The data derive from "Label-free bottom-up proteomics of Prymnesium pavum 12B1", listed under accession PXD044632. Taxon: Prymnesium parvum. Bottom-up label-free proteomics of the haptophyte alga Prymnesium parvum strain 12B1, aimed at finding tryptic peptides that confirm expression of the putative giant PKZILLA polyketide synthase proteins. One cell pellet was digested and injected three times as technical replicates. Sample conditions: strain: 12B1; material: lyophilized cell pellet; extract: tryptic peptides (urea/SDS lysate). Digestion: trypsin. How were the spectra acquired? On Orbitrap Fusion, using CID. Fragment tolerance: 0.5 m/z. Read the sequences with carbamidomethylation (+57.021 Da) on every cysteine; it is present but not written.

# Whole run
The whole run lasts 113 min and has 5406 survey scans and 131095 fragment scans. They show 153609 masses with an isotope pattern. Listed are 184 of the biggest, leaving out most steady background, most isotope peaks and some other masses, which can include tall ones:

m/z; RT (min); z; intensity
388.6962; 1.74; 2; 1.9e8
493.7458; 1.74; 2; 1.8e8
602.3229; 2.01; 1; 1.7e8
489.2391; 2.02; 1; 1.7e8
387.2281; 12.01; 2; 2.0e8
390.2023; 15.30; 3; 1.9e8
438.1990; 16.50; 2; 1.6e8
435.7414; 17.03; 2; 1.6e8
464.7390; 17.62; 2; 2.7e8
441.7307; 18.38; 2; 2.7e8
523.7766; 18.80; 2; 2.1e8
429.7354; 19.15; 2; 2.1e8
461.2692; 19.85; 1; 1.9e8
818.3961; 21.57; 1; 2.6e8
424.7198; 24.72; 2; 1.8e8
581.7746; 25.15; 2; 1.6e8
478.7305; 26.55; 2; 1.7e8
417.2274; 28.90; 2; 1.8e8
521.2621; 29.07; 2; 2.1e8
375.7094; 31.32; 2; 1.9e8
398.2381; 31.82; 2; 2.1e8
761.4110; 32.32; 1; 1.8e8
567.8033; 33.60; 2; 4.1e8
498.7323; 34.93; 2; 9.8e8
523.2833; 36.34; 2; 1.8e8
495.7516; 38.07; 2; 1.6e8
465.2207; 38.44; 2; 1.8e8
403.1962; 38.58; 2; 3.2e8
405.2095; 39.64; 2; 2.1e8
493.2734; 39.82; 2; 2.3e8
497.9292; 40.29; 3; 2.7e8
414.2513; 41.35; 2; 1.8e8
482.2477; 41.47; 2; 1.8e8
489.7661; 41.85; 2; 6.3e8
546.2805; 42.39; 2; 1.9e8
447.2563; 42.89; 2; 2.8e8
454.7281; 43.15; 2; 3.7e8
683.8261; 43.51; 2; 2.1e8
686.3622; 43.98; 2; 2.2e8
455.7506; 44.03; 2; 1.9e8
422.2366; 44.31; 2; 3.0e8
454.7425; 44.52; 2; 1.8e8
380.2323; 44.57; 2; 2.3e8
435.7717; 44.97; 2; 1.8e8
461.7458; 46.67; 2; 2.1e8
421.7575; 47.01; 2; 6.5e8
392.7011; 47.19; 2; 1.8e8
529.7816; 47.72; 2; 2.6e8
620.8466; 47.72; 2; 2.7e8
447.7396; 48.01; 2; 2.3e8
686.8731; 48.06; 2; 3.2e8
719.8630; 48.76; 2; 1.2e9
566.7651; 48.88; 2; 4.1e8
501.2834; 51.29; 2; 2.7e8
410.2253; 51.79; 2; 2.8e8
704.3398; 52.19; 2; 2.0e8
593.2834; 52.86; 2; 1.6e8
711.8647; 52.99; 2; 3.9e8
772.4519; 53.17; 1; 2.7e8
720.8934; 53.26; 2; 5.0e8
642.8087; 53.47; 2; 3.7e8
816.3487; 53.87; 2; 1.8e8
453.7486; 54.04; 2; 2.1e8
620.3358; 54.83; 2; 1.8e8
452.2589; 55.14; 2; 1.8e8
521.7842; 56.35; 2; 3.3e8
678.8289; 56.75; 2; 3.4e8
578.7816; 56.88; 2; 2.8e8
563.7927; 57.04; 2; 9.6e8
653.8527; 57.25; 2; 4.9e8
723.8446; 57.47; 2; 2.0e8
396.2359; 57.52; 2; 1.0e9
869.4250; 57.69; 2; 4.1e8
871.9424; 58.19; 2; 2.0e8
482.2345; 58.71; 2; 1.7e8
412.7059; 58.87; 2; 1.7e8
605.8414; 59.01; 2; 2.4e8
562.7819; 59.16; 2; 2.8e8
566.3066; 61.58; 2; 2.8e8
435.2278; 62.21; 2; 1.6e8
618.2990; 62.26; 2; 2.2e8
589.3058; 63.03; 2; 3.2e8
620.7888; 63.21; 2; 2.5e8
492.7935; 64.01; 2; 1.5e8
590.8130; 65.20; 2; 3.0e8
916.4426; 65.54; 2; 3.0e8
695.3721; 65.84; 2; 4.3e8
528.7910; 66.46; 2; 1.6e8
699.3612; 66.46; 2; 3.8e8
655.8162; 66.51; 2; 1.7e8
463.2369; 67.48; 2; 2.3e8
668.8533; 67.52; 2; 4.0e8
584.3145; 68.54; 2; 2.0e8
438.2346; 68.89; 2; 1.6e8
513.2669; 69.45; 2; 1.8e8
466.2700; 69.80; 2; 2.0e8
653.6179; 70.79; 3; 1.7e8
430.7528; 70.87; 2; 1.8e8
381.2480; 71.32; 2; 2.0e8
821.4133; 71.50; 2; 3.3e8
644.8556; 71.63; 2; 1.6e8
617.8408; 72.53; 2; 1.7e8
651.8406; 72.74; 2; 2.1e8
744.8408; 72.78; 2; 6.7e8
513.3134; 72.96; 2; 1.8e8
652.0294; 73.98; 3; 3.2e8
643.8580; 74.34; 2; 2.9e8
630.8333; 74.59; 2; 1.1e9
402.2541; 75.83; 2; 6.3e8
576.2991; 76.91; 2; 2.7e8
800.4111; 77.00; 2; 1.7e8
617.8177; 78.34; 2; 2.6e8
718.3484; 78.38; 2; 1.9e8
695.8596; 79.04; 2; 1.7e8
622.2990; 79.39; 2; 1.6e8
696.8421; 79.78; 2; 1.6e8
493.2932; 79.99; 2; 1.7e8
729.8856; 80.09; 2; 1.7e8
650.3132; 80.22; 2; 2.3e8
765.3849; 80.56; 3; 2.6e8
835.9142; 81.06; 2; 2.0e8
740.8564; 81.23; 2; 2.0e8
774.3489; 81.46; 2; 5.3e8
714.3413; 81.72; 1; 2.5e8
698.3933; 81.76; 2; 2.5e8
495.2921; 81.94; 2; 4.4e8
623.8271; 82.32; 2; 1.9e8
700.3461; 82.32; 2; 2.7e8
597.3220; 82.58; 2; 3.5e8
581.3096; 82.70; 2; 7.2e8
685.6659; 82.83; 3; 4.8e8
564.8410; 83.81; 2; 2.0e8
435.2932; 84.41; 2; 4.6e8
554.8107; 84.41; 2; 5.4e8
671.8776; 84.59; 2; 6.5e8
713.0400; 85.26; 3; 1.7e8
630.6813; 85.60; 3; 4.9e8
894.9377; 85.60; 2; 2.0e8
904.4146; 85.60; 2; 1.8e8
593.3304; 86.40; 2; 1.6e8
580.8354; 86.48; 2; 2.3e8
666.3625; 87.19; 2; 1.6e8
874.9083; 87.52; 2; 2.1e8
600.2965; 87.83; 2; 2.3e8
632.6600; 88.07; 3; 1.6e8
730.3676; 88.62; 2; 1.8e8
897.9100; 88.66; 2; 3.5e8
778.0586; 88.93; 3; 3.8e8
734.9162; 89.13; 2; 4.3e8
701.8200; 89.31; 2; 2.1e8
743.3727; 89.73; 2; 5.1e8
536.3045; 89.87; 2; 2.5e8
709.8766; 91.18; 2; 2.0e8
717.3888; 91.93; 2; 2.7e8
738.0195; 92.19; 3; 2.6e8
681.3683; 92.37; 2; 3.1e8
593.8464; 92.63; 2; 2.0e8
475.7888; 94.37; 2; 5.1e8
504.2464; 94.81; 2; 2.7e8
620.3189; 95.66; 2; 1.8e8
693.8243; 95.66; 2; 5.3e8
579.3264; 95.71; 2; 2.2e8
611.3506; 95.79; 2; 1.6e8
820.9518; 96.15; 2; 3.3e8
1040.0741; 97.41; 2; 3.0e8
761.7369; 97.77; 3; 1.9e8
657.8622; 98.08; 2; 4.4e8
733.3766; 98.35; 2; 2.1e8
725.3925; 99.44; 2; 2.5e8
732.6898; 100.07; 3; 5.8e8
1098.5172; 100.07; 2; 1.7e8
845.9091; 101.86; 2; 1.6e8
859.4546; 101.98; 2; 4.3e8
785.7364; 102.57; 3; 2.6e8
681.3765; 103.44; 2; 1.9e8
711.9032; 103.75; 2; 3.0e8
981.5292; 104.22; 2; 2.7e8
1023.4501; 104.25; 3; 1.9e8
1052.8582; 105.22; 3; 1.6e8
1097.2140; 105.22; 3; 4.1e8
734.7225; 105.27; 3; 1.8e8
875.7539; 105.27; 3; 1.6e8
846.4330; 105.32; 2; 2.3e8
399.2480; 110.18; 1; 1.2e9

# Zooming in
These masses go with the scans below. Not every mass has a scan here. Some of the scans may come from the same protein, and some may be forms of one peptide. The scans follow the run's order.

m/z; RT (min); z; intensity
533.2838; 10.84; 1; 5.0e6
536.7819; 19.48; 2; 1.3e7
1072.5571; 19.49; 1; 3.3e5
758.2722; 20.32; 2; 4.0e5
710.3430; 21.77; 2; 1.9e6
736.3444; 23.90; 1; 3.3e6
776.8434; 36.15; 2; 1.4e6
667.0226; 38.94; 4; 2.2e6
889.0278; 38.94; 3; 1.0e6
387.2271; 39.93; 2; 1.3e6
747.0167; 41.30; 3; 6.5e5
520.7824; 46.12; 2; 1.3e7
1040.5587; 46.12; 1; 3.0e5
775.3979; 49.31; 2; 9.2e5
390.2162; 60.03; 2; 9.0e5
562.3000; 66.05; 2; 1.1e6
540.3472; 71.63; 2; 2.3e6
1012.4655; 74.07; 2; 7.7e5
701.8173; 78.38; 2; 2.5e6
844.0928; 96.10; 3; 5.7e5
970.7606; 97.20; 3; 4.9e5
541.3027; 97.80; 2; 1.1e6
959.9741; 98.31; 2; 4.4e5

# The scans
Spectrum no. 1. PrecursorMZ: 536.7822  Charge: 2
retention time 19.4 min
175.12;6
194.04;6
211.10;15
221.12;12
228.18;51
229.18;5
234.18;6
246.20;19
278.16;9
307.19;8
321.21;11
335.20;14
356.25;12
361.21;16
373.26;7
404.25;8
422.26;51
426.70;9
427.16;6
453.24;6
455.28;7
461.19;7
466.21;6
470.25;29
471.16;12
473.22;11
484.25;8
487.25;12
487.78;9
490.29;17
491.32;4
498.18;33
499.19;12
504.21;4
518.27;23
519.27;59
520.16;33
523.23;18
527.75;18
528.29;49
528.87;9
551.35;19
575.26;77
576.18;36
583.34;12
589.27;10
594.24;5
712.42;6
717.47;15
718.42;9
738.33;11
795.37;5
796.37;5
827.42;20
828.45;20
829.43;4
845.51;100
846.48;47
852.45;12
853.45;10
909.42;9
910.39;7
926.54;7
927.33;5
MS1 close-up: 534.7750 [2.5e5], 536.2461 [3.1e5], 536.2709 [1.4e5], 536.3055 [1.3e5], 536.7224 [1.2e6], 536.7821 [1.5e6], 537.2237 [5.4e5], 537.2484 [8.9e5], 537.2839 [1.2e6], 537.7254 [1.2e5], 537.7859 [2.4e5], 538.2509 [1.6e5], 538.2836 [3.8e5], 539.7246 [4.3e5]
Leading candidate: VQQQVEDVK (confidence 99%)
From: V-SNARE coiled-coil homology domain-containing protein (AB1Y20_018651, A0AB34JQJ9)
Fragment assignments: b(2)-NH3 211.10, b(2) 228.18, y(2) 246.20, b(3) 356.25, y(3) 361.21, b(4)-H2O 466.21, y(4)-NH3 473.22, b(4) 484.25, y(8)++ 487.25, y(4) 490.29, y(4) iso1 491.32, parent-H2O++ 527.75, b(5) 583.34, y(5) 589.27, b(6) 712.42, y(6) 717.47, y(6) iso1 718.42, b(7) 827.42, y(7) 845.51, y(7) iso1 846.48, b(8)-NH3 909.42, b(8) 926.54

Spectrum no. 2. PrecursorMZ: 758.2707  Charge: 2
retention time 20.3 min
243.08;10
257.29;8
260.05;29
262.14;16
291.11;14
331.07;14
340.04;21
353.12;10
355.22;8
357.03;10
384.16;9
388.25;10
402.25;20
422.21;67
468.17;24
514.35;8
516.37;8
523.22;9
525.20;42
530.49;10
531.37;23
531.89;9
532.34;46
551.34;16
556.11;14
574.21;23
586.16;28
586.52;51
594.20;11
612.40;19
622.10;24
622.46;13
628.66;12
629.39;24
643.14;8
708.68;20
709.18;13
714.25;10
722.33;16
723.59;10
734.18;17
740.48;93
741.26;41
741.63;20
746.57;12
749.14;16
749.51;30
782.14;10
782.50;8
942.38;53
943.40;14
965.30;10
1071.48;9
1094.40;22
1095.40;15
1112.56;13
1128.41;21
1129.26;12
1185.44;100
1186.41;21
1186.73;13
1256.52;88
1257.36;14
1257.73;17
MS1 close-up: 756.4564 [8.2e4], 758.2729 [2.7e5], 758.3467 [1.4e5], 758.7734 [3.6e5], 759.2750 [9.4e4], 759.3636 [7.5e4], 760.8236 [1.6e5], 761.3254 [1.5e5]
Leading candidate: VCAGGECCAECSR (confidence 99%)
From: Fe2OG dioxygenase domain-containing protein (AB1Y20_014828, A0AB34JWL7)
Fragment assignments: b(2) 260.05, y(2) 262.14, b(3) 331.07, b(4) 388.25, y(3) 422.21, y(4) 551.34, b(6) 574.21, b(7) 734.18, parent-H2O++ 749.51, y(7) 942.38, y(7) iso1 943.40, b(9) 965.30, y(8) 1071.48, b(10) 1094.40, b(10) iso1 1095.40, y(9) 1128.41, y(9) iso1 1129.26, y(10) 1185.44, y(10) iso1 1186.41, y(11) 1256.52, y(11) iso1 1257.36

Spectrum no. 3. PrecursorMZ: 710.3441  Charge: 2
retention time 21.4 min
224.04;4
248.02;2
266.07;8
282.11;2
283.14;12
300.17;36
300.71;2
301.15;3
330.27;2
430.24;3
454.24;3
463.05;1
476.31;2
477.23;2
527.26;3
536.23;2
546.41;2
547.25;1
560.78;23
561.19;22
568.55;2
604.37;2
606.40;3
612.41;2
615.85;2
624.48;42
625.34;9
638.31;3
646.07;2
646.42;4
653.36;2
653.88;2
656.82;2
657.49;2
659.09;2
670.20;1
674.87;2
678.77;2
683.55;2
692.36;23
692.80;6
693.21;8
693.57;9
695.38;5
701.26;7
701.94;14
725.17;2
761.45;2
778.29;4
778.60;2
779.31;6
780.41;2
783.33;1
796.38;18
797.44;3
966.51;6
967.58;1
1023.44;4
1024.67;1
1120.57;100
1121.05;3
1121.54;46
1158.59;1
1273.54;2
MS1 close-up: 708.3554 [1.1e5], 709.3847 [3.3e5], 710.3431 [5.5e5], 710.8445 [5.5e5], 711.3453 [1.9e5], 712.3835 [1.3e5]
Leading candidate: NGQPGPSSAPPPADK (confidence 99%)
From: V-SNARE coiled-coil homology domain-containing protein (AB1Y20_018651, A0AB34JQJ9)
Fragment assignments: b(3)-NH3 283.14, b(3) 300.17, y(4) 430.24, b(5) 454.24, y(5) 527.26, y(12)++ 560.78, y(6)-H2O 606.40, y(6) 624.48, y(6) iso1 625.34, b(7) 638.31, y(7) 695.38, parent-H2O++ 701.26, b(9)-H2O 778.29, b(9)-NH3 779.31, b(9)-NH3 iso1 780.41, b(9) 796.38, b(9) iso1 797.44, y(10) 966.51, y(10) iso1 967.58, y(11) 1023.44, y(12) 1120.57, b(13) 1158.59, b(14) 1273.54

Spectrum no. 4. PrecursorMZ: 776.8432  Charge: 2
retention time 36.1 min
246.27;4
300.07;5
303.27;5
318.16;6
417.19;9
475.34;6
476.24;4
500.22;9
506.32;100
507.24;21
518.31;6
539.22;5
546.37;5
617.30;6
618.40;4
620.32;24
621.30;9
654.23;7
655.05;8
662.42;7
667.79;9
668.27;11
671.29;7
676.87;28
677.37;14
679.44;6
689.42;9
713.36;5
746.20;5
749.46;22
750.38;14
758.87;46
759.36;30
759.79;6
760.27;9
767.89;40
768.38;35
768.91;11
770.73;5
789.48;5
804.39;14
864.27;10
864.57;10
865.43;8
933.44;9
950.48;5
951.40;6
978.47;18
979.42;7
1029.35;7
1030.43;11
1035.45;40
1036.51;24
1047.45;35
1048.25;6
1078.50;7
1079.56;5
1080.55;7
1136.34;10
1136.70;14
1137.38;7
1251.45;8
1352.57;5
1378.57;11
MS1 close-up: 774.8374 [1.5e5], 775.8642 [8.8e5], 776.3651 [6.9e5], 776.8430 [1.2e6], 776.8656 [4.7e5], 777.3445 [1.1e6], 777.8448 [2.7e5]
Leading candidate: VTTDTGNDENPYAR (confidence 99%)
From: Trafficking protein particle complex subunit 8 (AB1Y20_001120, A0AB34K6S9)
Fragment assignments: y(2) 246.27, b(4) 417.19, b(5)-H2O 500.22, y(4) 506.32, y(4) iso1 507.24, b(5) 518.31, y(11)-H2O++ 617.30, y(5) 620.32, y(5) iso1 621.30, y(12)-H2O++ 667.79, b(7)-H2O 671.29, y(12)++ 676.87, b(7) 689.42, y(6) 749.46, parent-H2O++ 767.89, b(8) 804.39, y(7) 864.57, b(9) 933.44, y(8) 978.47, y(8) iso1 979.42, b(10)-NH3 1030.43, y(9) 1035.45, y(9) iso1 1036.51, b(10) 1047.45, y(10) 1136.70, y(11) 1251.45, y(12) 1352.57, b(13) 1378.57

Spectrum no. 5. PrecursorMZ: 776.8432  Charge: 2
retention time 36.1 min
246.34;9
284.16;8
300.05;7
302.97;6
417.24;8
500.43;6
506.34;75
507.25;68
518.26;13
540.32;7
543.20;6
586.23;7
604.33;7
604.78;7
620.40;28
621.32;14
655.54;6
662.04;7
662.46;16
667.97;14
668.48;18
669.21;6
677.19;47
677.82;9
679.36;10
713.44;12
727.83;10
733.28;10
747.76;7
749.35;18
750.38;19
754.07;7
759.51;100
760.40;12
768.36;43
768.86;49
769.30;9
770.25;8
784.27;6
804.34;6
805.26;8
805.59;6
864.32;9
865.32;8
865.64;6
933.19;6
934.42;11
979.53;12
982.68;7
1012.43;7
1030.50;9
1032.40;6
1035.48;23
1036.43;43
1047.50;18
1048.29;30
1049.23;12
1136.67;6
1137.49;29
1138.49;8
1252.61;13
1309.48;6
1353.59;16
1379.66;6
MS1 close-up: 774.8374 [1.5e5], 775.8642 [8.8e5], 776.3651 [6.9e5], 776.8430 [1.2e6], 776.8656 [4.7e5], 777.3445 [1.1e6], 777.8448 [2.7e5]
The same precursor as scan 4 and at about the same time. The peaks in common include scan 4's y(2), y(4), y(5), y(6), y(7), y(9), y(10) and y(12)++.
Leading candidate: VTTDTGNDENPYAR (confidence 99%)
From: Trafficking protein particle complex subunit 8 (AB1Y20_001120, A0AB34K6S9)
Fragment assignments: y(2) 246.34, b(3)-H2O 284.16, b(4) 417.24, y(4) 506.34, b(5) 518.26, y(5) 620.40, y(5) iso1 621.32, y(12)-H2O++ 667.97, y(12)++ 677.19, y(6) 749.35, b(8) 804.34, y(7) 864.32, b(10)-NH3 1030.50, y(9) 1035.48, b(10) 1047.50, y(10) 1136.67

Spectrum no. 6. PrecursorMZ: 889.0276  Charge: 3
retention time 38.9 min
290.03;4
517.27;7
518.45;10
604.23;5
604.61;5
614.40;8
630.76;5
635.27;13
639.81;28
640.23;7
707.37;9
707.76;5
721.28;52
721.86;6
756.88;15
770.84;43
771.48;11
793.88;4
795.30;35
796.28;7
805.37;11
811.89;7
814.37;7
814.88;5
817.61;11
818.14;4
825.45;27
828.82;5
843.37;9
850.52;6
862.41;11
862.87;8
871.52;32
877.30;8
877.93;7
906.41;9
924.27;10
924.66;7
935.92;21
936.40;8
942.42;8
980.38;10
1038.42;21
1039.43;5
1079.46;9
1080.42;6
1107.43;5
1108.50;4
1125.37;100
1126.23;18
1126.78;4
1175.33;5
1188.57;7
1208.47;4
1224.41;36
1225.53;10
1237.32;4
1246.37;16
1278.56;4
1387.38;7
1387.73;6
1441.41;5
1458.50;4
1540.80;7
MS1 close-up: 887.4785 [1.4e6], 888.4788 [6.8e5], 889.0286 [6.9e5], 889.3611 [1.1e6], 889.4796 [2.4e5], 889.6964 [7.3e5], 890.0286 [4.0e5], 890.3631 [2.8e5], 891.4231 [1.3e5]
Leading candidate: VDTTCEHVHQAYVSNECCNADR (confidence 99%)
From: Formamidase (AB1Y20_003562, A0AB34J484)
Fragment assignments: y(2) 290.03, b(10)++ 604.23, b(11)-H2O++ 630.76, y(5) 635.27, b(11)++ 639.81, b(12)++ 721.28, b(13)++ 770.84, y(13)++ 793.88, y(6) 795.30, y(6) iso1 796.28, b(14)-H2O++ 805.37, b(14)++ 814.37, b(7) 843.37, y(14)++ or b(15)-H2O++ 862.41, b(15)++ 871.52, y(7)-H2O 906.41, y(7) 924.27, b(16)++ 935.92, b(8) 942.42, y(16)++ 980.38, y(8) 1038.42, y(8) iso1 1039.43, b(9) 1079.46, b(9) iso1 1080.42, y(9)-H2O 1107.43, y(9)-H2O iso1 1108.50, y(9) 1125.37, y(9) iso1 1126.23, b(20)++ 1188.57, y(10) 1224.41, y(10) iso1 1225.53, b(21)++ 1246.37, b(11) 1278.56, y(12) 1458.50, b(13) 1540.80

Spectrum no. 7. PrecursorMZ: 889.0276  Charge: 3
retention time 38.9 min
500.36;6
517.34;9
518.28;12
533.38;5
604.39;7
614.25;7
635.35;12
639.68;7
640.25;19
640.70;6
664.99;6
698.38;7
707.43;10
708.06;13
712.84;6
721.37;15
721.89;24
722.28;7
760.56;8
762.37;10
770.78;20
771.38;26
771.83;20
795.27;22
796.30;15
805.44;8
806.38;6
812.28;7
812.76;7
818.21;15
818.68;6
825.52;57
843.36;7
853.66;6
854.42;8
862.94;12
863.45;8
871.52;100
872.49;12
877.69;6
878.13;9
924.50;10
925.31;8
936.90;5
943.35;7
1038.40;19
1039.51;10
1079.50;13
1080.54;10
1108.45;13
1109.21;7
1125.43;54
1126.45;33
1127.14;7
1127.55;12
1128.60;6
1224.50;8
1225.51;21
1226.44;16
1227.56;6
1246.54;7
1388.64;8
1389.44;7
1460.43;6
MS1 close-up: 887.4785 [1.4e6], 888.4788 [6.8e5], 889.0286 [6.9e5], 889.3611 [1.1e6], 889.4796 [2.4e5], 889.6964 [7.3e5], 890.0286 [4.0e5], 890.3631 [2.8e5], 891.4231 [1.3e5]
Same precursor as scan 6 and at about the same time. Shared peaks include scan 6's b(11)++, b(13)++, b(15)++, y(5), y(6), y(8), y(9) and y(10).
Leading candidate: VDTTCEHVHQAYVSNECCNADR (confidence 99%)
From: Formamidase (AB1Y20_003562, A0AB34J484)
Fragment assignments: b(10)++ 604.39, y(5) 635.35, b(11)++ 640.25, b(13)++ 770.78, y(6) 795.27, b(14)-H2O++ 805.44, b(7) 843.36, b(15)++ 871.52, y(7) or b(8)-H2O 924.50, y(8) 1038.40, y(8) iso1 1039.51, b(9) 1079.50, b(9) iso1 1080.54, y(9)-NH3 1108.45, y(9) 1125.43, y(9) iso1 1126.45, y(10) 1224.50

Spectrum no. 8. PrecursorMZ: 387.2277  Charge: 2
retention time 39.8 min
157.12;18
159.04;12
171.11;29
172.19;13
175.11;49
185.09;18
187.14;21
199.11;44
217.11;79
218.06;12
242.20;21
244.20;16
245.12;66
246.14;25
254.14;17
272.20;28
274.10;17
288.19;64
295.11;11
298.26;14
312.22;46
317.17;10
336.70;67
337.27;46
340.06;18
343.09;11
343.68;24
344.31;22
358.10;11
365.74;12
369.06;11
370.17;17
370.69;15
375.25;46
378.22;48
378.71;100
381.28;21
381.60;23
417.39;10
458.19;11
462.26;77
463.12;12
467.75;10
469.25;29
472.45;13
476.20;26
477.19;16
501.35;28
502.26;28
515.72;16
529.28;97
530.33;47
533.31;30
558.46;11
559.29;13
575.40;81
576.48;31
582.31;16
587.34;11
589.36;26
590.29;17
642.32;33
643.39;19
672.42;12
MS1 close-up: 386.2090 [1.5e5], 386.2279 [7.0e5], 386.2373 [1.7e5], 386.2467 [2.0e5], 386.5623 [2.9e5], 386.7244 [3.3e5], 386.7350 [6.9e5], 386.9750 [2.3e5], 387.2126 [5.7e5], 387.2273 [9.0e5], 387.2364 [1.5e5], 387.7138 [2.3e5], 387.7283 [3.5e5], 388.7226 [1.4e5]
Leading candidate: TPLSSLR (confidence 90%)
From: Trafficking protein particle complex subunit 8 (AB1Y20_001120, A0AB34K6S9)
Fragment assignments: y(1)-H2O 157.12, a(2) 171.11, y(1) 175.11, b(2) 199.11, y(2) 288.19, b(3) 312.22, y(6)++ 336.70, y(3) 375.25, parent-H2O++ 378.22, y(4) 462.26, y(4) iso1 463.12, y(5) 575.40, y(5) iso1 576.48, y(6) 672.42

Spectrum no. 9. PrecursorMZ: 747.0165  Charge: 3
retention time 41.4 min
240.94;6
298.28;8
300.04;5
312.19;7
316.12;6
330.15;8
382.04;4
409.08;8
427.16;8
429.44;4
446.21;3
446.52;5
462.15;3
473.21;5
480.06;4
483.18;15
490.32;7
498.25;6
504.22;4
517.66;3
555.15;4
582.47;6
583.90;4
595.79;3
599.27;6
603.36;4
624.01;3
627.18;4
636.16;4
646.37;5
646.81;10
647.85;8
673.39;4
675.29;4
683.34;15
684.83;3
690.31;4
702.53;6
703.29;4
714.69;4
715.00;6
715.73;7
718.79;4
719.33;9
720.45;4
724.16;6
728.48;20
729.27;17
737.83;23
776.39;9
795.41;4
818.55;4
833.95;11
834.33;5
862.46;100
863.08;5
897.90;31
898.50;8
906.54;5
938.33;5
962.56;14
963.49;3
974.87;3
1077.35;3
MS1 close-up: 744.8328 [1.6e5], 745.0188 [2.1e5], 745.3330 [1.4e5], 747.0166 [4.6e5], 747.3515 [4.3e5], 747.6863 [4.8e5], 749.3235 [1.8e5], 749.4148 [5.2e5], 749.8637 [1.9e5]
Leading candidate: EGEEAGDDAAQAAGPKPQLQEK (confidence 90%)
From: ubiquitinyl hydrolase 1 (AB1Y20_007714, A0AB34IVU8)
Fragment assignments: b(3)-H2O 298.28, b(3) 316.12, b(4)-H2O 427.16, b(5)-H2O 498.25, y(11)++ 583.90, y(13)++ 683.34, y(14)++ 719.33, y(15)++ 776.39, y(16)++ 833.95, y(17)++ 862.46, y(18)++ 897.90, y(19)++ 962.56

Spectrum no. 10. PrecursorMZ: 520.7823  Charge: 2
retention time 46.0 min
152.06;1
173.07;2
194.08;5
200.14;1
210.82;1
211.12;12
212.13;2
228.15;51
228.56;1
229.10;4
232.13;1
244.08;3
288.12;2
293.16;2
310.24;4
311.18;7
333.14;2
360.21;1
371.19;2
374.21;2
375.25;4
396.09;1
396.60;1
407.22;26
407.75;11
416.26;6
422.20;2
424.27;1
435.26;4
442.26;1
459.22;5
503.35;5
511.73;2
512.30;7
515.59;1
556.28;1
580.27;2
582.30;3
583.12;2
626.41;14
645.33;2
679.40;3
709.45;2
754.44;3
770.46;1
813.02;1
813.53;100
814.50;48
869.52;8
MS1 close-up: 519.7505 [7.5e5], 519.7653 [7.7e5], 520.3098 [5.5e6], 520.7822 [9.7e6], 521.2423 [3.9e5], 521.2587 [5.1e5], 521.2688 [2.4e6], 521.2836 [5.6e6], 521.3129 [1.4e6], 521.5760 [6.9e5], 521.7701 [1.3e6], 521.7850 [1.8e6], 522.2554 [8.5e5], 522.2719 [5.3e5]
Leading candidate: VQPAWVQGR (confidence 99%)
From: Complex III subunit 9 (AB1Y20_011627, A0AB34IJL4)
Fragment assignments: b(2)-NH3 211.12, b(2) 228.15, y(2) 232.13, y(3) 360.21, y(7)++ 407.22, y(4) 459.22, parent-H2O++ 511.73, b(5) 582.30, y(5) 645.33, y(7) 813.53, y(7) iso1 814.50

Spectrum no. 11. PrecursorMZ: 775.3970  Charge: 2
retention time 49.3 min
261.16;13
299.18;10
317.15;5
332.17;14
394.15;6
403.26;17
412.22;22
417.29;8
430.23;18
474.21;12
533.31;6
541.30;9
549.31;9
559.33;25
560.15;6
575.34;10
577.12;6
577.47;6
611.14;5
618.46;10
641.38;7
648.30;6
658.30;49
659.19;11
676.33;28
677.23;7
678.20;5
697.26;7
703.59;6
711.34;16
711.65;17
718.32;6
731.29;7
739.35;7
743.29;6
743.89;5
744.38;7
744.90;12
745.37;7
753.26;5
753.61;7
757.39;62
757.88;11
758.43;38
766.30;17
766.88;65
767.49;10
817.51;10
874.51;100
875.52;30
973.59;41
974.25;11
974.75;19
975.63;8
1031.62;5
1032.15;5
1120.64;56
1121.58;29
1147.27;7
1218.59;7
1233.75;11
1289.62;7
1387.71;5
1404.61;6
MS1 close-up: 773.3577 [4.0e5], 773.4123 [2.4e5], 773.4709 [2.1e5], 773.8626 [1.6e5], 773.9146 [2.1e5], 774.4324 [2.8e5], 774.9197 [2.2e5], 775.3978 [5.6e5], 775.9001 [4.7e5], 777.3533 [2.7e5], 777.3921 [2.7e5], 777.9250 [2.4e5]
Leading candidate: TGGTIFVGNQTAAANK (confidence 99%)
From: protein-tyrosine-phosphatase (AB1Y20_001723, A0AB34KBN8)
Fragment assignments: y(2) 261.16, b(4)-H2O 299.18, b(4) 317.15, y(3) 332.17, y(4) 403.26, b(5)-H2O 412.22, b(5) 430.23, y(5) 474.21, a(6) 549.31, b(6)-H2O 559.33, b(6)-H2O iso1 560.15, y(6) 575.34, a(7) 648.30, b(7)-H2O 658.30, b(7)-H2O iso1 659.19, b(7) 676.33, b(7) iso1 677.23, parent-H2O++ 766.88, y(8) 817.51, y(9) 874.51, y(9) iso1 875.52, y(10) 973.59, y(11) 1120.64, y(11) iso1 1121.58, b(13) 1218.59, y(12) 1233.75, b(14) 1289.62

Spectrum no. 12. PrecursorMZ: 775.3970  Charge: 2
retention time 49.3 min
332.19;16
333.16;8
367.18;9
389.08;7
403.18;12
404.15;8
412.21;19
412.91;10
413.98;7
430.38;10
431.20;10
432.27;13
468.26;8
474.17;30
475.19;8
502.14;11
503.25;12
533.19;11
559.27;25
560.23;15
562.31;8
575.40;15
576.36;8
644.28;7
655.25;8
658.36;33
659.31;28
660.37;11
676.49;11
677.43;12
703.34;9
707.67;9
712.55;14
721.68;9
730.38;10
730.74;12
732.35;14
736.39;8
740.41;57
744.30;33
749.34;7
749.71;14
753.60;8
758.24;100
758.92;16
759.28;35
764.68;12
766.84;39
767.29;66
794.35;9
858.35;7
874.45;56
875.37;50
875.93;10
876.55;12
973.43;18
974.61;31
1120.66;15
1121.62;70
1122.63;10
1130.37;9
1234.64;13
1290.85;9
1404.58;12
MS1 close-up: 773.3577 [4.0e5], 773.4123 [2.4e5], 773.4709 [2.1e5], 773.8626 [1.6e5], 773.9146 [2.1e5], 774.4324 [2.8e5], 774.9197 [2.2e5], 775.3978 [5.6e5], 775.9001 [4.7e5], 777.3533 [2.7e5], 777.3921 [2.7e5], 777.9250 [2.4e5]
Same precursor as scan 11 and at about the same time. The peaks in common include that scan's b(7), y(3), y(4), y(5), y(6), y(9), y(10) and y(11).
Leading candidate: TGGTIFVGNQTAAANK (confidence 99%)
From: protein-tyrosine-phosphatase (AB1Y20_001723, A0AB34KBN8)
Fragment assignments: y(3) 332.19, y(4) 403.18, b(5)-H2O 412.21, b(5) 430.38, y(5) 474.17, y(5) iso1 475.19, b(6)-H2O 559.27, y(6) 575.40, b(7)-H2O 658.36, b(7) 676.49, y(7) 703.34, parent-H2O++ 766.84, parent-NH3++ 767.29, y(9) 874.45, y(10) 973.43, y(11) 1120.66

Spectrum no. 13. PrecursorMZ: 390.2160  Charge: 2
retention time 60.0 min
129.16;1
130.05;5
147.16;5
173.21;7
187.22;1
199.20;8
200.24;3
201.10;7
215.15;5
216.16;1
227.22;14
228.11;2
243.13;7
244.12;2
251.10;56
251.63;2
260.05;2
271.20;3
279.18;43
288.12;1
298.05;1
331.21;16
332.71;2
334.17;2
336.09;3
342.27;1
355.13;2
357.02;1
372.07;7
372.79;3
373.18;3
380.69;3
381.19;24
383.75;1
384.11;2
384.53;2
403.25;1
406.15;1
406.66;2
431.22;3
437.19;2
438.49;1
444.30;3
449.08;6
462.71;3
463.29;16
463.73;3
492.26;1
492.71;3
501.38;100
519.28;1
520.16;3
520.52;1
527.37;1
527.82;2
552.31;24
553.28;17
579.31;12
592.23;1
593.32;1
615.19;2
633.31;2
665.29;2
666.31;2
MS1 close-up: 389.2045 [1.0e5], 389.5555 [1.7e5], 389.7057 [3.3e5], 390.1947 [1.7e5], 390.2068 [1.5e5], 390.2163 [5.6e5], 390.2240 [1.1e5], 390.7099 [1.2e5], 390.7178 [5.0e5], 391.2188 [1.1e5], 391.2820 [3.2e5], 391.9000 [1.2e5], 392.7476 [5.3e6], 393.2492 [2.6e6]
Leading candidate: DYGIALK (confidence 99%)
From: Trafficking protein particle complex subunit 8 (AB1Y20_001120, A0AB34K6S9)
Fragment assignments: y(1)-NH3 130.05, y(1) 147.16, y(2)-NH3 243.13, a(2) 251.10, b(2) 279.18, y(3) 331.21, b(3) 336.09, parent-H2O++ 381.19, b(4)-H2O 431.22, y(4) 444.30, b(4) 449.08, y(5) 501.38, b(5) 520.16, b(6) 633.31

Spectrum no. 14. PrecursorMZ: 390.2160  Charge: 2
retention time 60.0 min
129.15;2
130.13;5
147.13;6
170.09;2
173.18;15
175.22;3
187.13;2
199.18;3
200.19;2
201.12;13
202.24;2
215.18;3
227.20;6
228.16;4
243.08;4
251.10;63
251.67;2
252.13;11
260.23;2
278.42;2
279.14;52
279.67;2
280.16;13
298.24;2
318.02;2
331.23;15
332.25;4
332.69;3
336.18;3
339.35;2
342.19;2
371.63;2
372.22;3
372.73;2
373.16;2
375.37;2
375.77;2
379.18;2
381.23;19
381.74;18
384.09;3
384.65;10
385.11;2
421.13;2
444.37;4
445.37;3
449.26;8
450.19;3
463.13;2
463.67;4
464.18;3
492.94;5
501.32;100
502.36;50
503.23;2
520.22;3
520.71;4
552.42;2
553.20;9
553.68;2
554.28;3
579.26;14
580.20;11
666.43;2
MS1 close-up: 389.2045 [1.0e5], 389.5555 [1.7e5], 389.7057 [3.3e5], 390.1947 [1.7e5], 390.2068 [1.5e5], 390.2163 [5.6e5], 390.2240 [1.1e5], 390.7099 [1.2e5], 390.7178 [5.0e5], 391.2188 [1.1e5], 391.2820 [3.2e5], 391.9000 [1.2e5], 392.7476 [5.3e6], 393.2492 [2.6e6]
The same precursor as scan 13 and at about the same time. The peaks in common include scan 13's b(2), b(3), b(4), b(5), y(1), y(3), y(4) and y(5).
Leading candidate: DYGIALK (confidence 99%)
From: Trafficking protein particle complex subunit 8 (AB1Y20_001120, A0AB34K6S9)
Fragment assignments: y(1)-H2O 129.15, y(1)-NH3 130.13, y(1) 147.13, a(2) 251.10, y(2) 260.23, b(2) 279.14, y(3) 331.23, b(3) 336.18, parent-H2O++ 381.23, y(4) 444.37, b(4) 449.26, b(4) iso1 450.19, y(5) 501.32, b(5) 520.22

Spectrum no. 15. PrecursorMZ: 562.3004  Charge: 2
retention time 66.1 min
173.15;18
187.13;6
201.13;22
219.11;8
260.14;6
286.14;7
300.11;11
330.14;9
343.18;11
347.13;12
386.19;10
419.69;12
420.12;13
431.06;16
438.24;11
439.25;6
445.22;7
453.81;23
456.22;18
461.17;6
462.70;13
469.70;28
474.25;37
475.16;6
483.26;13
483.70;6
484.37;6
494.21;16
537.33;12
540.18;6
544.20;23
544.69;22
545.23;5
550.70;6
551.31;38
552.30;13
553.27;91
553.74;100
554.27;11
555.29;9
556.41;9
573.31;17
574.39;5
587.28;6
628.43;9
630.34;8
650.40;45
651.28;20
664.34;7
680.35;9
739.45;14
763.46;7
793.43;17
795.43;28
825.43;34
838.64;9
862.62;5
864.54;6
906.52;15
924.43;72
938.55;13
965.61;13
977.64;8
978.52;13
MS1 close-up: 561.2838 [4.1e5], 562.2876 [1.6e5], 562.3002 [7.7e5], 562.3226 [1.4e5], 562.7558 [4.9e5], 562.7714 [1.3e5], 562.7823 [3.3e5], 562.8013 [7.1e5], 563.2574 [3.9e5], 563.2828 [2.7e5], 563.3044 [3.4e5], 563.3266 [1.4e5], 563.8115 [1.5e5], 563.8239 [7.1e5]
Leading candidate: SATTLVGFAEK (confidence 99%)
From: NADAR domain-containing protein (AB1Y20_014034, A0AB34IEZ4)
Fragment assignments: b(3) 260.14, y(3)-NH3 330.14, b(4)-H2O 343.18, y(3) 347.13, b(5)-H2O 456.22, b(5) 474.25, b(5) iso1 475.16, y(9)++ 483.26, y(4) 494.21, y(5) 551.31, y(5) iso1 552.30, parent-H2O++ 553.74, b(6) 573.31, b(6) iso1 574.39, b(7) 630.34, y(6) 650.40, y(6) iso1 651.28, y(7) 763.46, y(8) 864.54, y(9) 965.61, b(10) 977.64

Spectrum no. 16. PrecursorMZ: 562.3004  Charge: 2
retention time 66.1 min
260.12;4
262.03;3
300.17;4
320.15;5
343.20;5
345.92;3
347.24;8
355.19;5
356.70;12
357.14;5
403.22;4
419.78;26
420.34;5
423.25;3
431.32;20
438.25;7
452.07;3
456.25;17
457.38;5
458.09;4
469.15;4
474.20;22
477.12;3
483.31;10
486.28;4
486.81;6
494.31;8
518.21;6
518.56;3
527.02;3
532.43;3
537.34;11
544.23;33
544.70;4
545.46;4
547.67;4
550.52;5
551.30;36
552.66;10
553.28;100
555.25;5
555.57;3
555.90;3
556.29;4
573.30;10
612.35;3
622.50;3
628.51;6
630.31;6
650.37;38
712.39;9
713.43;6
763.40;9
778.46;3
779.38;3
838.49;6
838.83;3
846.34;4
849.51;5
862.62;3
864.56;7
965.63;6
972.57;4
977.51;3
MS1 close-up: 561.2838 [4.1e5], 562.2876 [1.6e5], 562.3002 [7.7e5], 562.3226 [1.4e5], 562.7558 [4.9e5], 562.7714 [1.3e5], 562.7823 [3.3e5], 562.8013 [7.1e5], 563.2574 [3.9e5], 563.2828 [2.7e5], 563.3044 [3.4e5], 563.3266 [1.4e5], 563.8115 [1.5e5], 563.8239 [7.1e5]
The same precursor as scan 15 and at about the same time. The peaks in common include that scan's y(3), y(4), y(5), y(6), y(7), y(8), y(9) and y(9)++.
Leading candidate: SATTLVGFAEK (confidence 99%)
From: NADAR domain-containing protein (AB1Y20_014034, A0AB34IEZ4)
Fragment assignments: b(3) 260.12, b(4)-H2O 343.20, y(3) 347.24, b(5)-H2O 456.25, b(5)-H2O iso1 457.38, b(5) 474.20, y(9)++ 483.31, y(4) 494.31, y(5) 551.30, parent-H2O++ 553.28, b(6)-H2O 555.25, b(6) 573.30, b(7)-H2O 612.35, b(7) 630.31, y(6) 650.37, y(7) 763.40, y(8) 864.56, y(9) 965.63, b(10) 977.51

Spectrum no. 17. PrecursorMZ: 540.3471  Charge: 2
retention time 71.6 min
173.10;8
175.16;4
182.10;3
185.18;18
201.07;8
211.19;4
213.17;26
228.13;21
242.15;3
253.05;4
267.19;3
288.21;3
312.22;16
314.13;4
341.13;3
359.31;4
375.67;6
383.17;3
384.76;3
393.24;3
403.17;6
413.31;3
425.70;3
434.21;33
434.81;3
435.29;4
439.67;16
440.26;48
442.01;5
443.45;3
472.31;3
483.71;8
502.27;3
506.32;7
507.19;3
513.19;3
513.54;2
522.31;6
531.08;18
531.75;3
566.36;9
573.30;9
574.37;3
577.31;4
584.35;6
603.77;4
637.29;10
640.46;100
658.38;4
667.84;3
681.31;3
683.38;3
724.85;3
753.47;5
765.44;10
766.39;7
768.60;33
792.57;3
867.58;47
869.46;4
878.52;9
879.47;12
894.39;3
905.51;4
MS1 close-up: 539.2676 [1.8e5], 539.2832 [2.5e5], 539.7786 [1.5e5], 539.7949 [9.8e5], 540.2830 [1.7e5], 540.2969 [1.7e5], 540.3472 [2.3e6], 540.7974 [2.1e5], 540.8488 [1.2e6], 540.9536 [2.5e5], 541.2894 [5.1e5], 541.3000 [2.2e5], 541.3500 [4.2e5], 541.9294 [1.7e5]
Leading candidate: VIVQPALAIR (confidence 99%)
From: Trafficking protein particle complex subunit 8 (AB1Y20_001120, A0AB34K6S9)
Fragment assignments: y(1) 175.16, a(2) 185.18, b(2) 213.17, y(2) 288.21, b(3) 312.22, y(3) 359.31, y(7)++ 384.76, y(8)++ 434.21, b(4) 440.26, y(4) 472.31, y(6) 640.46, y(7) 768.60, b(8) 792.57, y(8) 867.58, b(9) 905.51

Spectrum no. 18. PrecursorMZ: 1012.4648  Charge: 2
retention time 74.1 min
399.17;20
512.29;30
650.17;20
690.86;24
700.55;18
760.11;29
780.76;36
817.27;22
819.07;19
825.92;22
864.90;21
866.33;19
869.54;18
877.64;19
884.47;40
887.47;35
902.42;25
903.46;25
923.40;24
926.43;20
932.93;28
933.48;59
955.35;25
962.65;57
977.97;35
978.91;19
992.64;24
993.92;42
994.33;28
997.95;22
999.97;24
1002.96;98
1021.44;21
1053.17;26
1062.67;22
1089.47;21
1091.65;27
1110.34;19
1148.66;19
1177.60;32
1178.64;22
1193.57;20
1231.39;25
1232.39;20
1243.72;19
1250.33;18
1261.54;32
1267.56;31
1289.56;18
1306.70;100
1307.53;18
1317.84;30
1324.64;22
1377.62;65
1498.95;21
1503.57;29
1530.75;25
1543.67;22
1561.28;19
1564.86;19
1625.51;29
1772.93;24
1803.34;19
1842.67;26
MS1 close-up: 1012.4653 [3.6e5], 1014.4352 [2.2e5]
Leading candidate: VVAETFAEDESEDQEVVK (confidence 99%)
From: ubiquitinyl hydrolase 1 (AB1Y20_007714, A0AB34IVU8)
Fragment assignments: b(4) 399.17, b(7)-H2O or y(6)-NH3 700.55, y(8) 933.48, b(9) 962.65, y(9) 1062.67, b(10) 1091.65, y(10) 1177.60, b(12)-H2O or y(11)-NH3 1289.56, y(11) 1306.70, y(12) 1377.62

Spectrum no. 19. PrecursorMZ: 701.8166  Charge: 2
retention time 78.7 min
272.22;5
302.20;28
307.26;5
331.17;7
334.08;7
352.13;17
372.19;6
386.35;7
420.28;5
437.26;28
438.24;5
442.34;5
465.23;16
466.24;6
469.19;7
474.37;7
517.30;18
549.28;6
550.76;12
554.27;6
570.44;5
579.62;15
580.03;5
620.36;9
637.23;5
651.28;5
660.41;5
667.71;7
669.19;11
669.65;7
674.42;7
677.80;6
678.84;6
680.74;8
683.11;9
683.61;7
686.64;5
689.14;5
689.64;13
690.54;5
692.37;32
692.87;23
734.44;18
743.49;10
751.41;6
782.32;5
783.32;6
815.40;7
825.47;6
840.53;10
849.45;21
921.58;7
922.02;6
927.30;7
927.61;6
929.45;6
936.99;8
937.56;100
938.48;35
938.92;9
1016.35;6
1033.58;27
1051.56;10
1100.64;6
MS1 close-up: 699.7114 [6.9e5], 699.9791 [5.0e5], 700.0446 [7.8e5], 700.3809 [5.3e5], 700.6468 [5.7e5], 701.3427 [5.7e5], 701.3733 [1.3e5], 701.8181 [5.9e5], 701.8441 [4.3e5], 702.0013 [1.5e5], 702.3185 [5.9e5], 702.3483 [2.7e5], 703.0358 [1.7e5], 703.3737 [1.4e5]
Leading candidate: YTSNAIEAQM(+15.99)MK (confidence 45%) or YTSNAIEAQMM(+15.99)K (confidence 35%)
The site of the modification is ambiguous.
From: Trafficking protein particle complex subunit 8 (AB1Y20_001120, A0AB34K6S9), if the peptide is right
Fragment assignments for the first candidate: b(3)-H2O 334.08, b(3) 352.13, y(9)-H2O++ 517.30, y(11)++ 620.36, parent-H2O++ 692.37, a(7) 751.41, y(7)-NH3 849.45, y(8) 937.56, y(8) iso1 938.48, y(9)-H2O 1033.58, y(9) 1051.56

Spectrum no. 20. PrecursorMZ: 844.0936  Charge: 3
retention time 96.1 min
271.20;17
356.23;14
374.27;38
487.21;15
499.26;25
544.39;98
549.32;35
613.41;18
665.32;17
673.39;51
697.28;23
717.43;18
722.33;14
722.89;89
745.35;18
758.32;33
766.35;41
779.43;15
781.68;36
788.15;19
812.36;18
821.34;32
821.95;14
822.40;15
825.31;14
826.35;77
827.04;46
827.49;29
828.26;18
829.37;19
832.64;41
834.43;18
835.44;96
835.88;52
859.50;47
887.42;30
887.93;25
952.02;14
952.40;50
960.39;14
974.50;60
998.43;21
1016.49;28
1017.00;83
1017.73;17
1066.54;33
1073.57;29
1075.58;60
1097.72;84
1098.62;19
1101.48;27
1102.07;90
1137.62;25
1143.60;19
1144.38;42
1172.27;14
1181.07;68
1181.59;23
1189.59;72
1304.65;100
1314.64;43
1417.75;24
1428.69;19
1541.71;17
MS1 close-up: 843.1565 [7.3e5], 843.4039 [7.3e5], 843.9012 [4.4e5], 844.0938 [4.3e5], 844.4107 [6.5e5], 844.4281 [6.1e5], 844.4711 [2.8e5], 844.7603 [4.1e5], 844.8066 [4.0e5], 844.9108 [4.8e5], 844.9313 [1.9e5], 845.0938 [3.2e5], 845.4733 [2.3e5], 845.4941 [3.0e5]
Leading candidate: VASAGLEESEDQILKDQMLQVAR (confidence 99%)
From: ubiquitinyl hydrolase 1 (AB1Y20_007714, A0AB34IVU8)
Fragment assignments: b(6) 499.26, b(13)++ 665.32, y(6) 717.43, y(12)++ or b(14)++ 722.33, y(13)++ 779.43, b(9)-H2O 826.35, b(16)-H2O++ 834.43, y(15)++ 887.42, y(16)++ 952.40, y(8) 960.39, y(17)++ 1017.00, y(19)++ 1101.48, y(21)++ 1181.07, y(11) 1314.64

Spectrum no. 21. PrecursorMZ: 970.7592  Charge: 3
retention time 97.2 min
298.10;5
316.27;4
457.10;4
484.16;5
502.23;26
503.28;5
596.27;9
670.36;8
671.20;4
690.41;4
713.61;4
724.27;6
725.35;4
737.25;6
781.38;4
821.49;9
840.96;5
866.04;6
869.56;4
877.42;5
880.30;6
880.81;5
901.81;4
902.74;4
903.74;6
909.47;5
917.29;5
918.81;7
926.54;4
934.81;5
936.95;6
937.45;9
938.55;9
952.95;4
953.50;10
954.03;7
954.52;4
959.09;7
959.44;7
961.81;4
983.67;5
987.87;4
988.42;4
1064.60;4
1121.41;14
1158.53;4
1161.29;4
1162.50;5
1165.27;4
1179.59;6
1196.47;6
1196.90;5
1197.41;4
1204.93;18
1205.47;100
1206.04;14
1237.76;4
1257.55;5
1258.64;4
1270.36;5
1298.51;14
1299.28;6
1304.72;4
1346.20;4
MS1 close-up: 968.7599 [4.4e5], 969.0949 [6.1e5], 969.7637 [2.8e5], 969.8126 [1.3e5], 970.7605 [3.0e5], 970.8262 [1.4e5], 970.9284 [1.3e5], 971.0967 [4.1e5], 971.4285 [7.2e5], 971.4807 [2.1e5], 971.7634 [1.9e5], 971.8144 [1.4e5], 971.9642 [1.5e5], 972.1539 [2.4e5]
Leading candidate: DTVWPAPAVTITADSQNCDGSQCFNR (confidence 90%)
From: Formamidase (AB1Y20_003562, A0AB34J484)
Fragment assignments: b(3)-H2O 298.10, b(3) 316.27, b(4) 502.23, b(4) iso1 503.28, y(4) 596.27, b(6) 670.36, b(6) iso1 671.20, y(5) 724.27, y(15)++ 880.30, y(16)++ 936.95, b(9) 937.45, y(20)++ 1121.41, y(22)++ 1205.47, y(10) 1257.55, y(10) iso1 1258.64, y(23)++ 1298.51

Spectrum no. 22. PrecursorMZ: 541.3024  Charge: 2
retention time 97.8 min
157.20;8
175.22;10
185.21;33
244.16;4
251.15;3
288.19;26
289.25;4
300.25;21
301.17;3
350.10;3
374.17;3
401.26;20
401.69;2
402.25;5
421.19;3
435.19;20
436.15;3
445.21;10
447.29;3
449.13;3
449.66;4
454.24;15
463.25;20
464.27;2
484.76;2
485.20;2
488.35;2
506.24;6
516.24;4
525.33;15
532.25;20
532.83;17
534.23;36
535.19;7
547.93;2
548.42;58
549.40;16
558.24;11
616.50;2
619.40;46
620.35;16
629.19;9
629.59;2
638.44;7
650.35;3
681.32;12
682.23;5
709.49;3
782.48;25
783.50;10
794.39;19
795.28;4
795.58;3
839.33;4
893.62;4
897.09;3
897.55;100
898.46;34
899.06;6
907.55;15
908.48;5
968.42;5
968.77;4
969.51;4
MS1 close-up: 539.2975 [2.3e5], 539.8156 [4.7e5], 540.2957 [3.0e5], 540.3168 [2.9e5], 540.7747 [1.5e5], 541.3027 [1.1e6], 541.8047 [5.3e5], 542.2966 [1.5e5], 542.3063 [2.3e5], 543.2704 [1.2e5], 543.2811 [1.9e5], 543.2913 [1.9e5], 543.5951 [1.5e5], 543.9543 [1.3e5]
Leading candidate: LADYAFLLR (confidence 99%)
From: Trafficking protein particle complex subunit 8 (AB1Y20_001120, A0AB34K6S9)
Fragment assignments: y(1) 175.22, b(2) 185.21, y(2) 288.19, b(3) 300.25, y(3) 401.26, b(4)-H2O 445.21, b(4) 463.25, b(4) iso1 464.27, y(8)++ 484.76, a(5) 506.24, b(5)-H2O 516.24, parent-H2O++ 532.25, b(5) 534.23, b(5) iso1 535.19, y(4) 548.42, y(4) iso1 549.40, y(5) 619.40, y(5) iso1 620.35, b(6) 681.32, b(6) iso1 682.23, y(6) 782.48, y(6) iso1 783.50, b(7) 794.39, b(7) iso1 795.28, y(7) 897.55, y(7) iso1 898.46, b(8) 907.55, b(8) iso1 908.48

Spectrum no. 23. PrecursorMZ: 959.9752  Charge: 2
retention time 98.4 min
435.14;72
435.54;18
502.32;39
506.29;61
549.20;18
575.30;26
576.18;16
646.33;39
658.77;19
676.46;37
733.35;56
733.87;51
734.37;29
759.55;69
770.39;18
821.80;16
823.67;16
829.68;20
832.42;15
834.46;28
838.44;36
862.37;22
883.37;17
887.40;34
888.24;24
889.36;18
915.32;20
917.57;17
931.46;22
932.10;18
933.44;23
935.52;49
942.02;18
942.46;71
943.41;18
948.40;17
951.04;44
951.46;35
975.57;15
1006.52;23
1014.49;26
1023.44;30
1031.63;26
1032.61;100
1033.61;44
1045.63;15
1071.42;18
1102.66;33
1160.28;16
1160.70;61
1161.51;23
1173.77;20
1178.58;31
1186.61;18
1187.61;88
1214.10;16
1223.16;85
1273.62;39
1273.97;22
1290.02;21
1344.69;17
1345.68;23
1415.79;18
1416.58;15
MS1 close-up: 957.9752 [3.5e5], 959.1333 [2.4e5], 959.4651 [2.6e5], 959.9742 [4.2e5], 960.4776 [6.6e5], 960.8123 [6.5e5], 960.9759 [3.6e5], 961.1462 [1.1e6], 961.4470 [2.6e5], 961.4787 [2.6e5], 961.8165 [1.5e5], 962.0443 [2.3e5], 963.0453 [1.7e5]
Leading candidate: GADPYAALQGSESAVDVLR (confidence 99%)
From: ubiquitinyl hydrolase 1 (AB1Y20_007714, A0AB34IVU8)
Fragment assignments: y(4) 502.32, b(6) 575.30, b(7) 646.33, y(7) or b(8) 759.55, y(16)++ 838.44, b(9) 887.40, b(9) iso1 888.24, y(18)++ 931.46, parent-H2O++ 951.04, y(9) 975.57, b(11)-NH3 or y(10)-H2O 1014.49, b(11) 1031.63, y(10) 1032.61, y(10) iso1 1033.61, y(11) 1160.70, y(11) iso1 1161.51, y(12) 1273.62, y(13) 1344.69, y(14) 1415.79

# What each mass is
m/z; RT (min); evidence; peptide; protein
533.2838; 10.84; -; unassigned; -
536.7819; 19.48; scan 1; VQQQVEDVK; V-SNARE coiled-coil homology domain-containing protein (A0AB34JQJ9)
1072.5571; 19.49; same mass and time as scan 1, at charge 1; VQQQVEDVK; V-SNARE coiled-coil homology domain-containing protein (A0AB34JQJ9)
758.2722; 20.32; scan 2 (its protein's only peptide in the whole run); VCAGGECCAECSR; Fe2OG dioxygenase domain-containing protein (A0AB34JWL7) (rests on one peptide)
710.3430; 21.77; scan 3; NGQPGPSSAPPPADK; V-SNARE coiled-coil homology domain-containing protein (A0AB34JQJ9)
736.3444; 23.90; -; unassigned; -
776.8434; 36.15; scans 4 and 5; VTTDTGNDENPYAR; Trafficking protein particle complex subunit 8 (A0AB34K6S9)
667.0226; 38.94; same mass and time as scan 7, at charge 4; VDTTCEHVHQAYVSNECCNADR; Formamidase (A0AB34J484)
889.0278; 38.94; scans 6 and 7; VDTTCEHVHQAYVSNECCNADR; Formamidase (A0AB34J484)
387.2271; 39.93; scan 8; TPLSSLR; Trafficking protein particle complex subunit 8 (A0AB34K6S9)
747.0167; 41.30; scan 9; EGEEAGDDAAQAAGPKPQLQEK; ubiquitinyl hydrolase 1 (A0AB34IVU8)
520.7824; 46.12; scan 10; VQPAWVQGR; Complex III subunit 9 (A0AB34IJL4)
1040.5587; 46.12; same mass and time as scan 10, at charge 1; VQPAWVQGR; Complex III subunit 9 (A0AB34IJL4)
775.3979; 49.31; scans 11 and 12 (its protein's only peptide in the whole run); TGGTIFVGNQTAAANK; protein-tyrosine-phosphatase (A0AB34KBN8) (rests on one peptide)
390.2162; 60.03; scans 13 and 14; DYGIALK; Trafficking protein particle complex subunit 8 (A0AB34K6S9)
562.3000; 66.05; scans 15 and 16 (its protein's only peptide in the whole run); SATTLVGFAEK; NADAR domain-containing protein (A0AB34IEZ4) (rests on one peptide)
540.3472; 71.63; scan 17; VIVQPALAIR; Trafficking protein particle complex subunit 8 (A0AB34K6S9)
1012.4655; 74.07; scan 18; VVAETFAEDESEDQEVVK; ubiquitinyl hydrolase 1 (A0AB34IVU8)
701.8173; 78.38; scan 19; YTSNAIEAQM(+15.99)MK (only a guess); Trafficking protein particle complex subunit 8 (A0AB34K6S9), if the peptide is right
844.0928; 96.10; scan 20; VASAGLEESEDQILKDQMLQVAR; ubiquitinyl hydrolase 1 (A0AB34IVU8)
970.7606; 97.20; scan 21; DTVWPAPAVTITADSQNCDGSQCFNR; Formamidase (A0AB34J484)
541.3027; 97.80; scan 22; LADYAFLLR; Trafficking protein particle complex subunit 8 (A0AB34K6S9)
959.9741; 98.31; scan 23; GADPYAALQGSESAVDVLR; ubiquitinyl hydrolase 1 (A0AB34IVU8)

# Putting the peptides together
- Scans 1 and 3: 2 peptides of V-SNARE coiled-coil homology domain-containing protein (AB1Y20_018651, A0AB34JQJ9). These scans cover residues 5-19 and 23-31 of its 154 residues.
- Scans 4, 5, 8, 13, 14, 17 and 22: 5 peptides of Trafficking protein particle complex subunit 8 (AB1Y20_001120, A0AB34K6S9). These scans cover residues 354-369, 830-836, 951-960 and 1096-1109 of its 1334 residues. Scan 19 may belong here too.
- Scans 6, 7 and 21: 2 peptides of Formamidase (AB1Y20_003562, A0AB34J484). These scans cover residues 38-59 and 82-107 of its 516 residues.
- Scans 9, 18, 20 and 23: 4 peptides of ubiquitinyl hydrolase 1 (AB1Y20_007714, A0AB34IVU8). These scans cover residues 284-305, 4160-4177, 4619-4641 and 5518-5536 of its 5739 residues.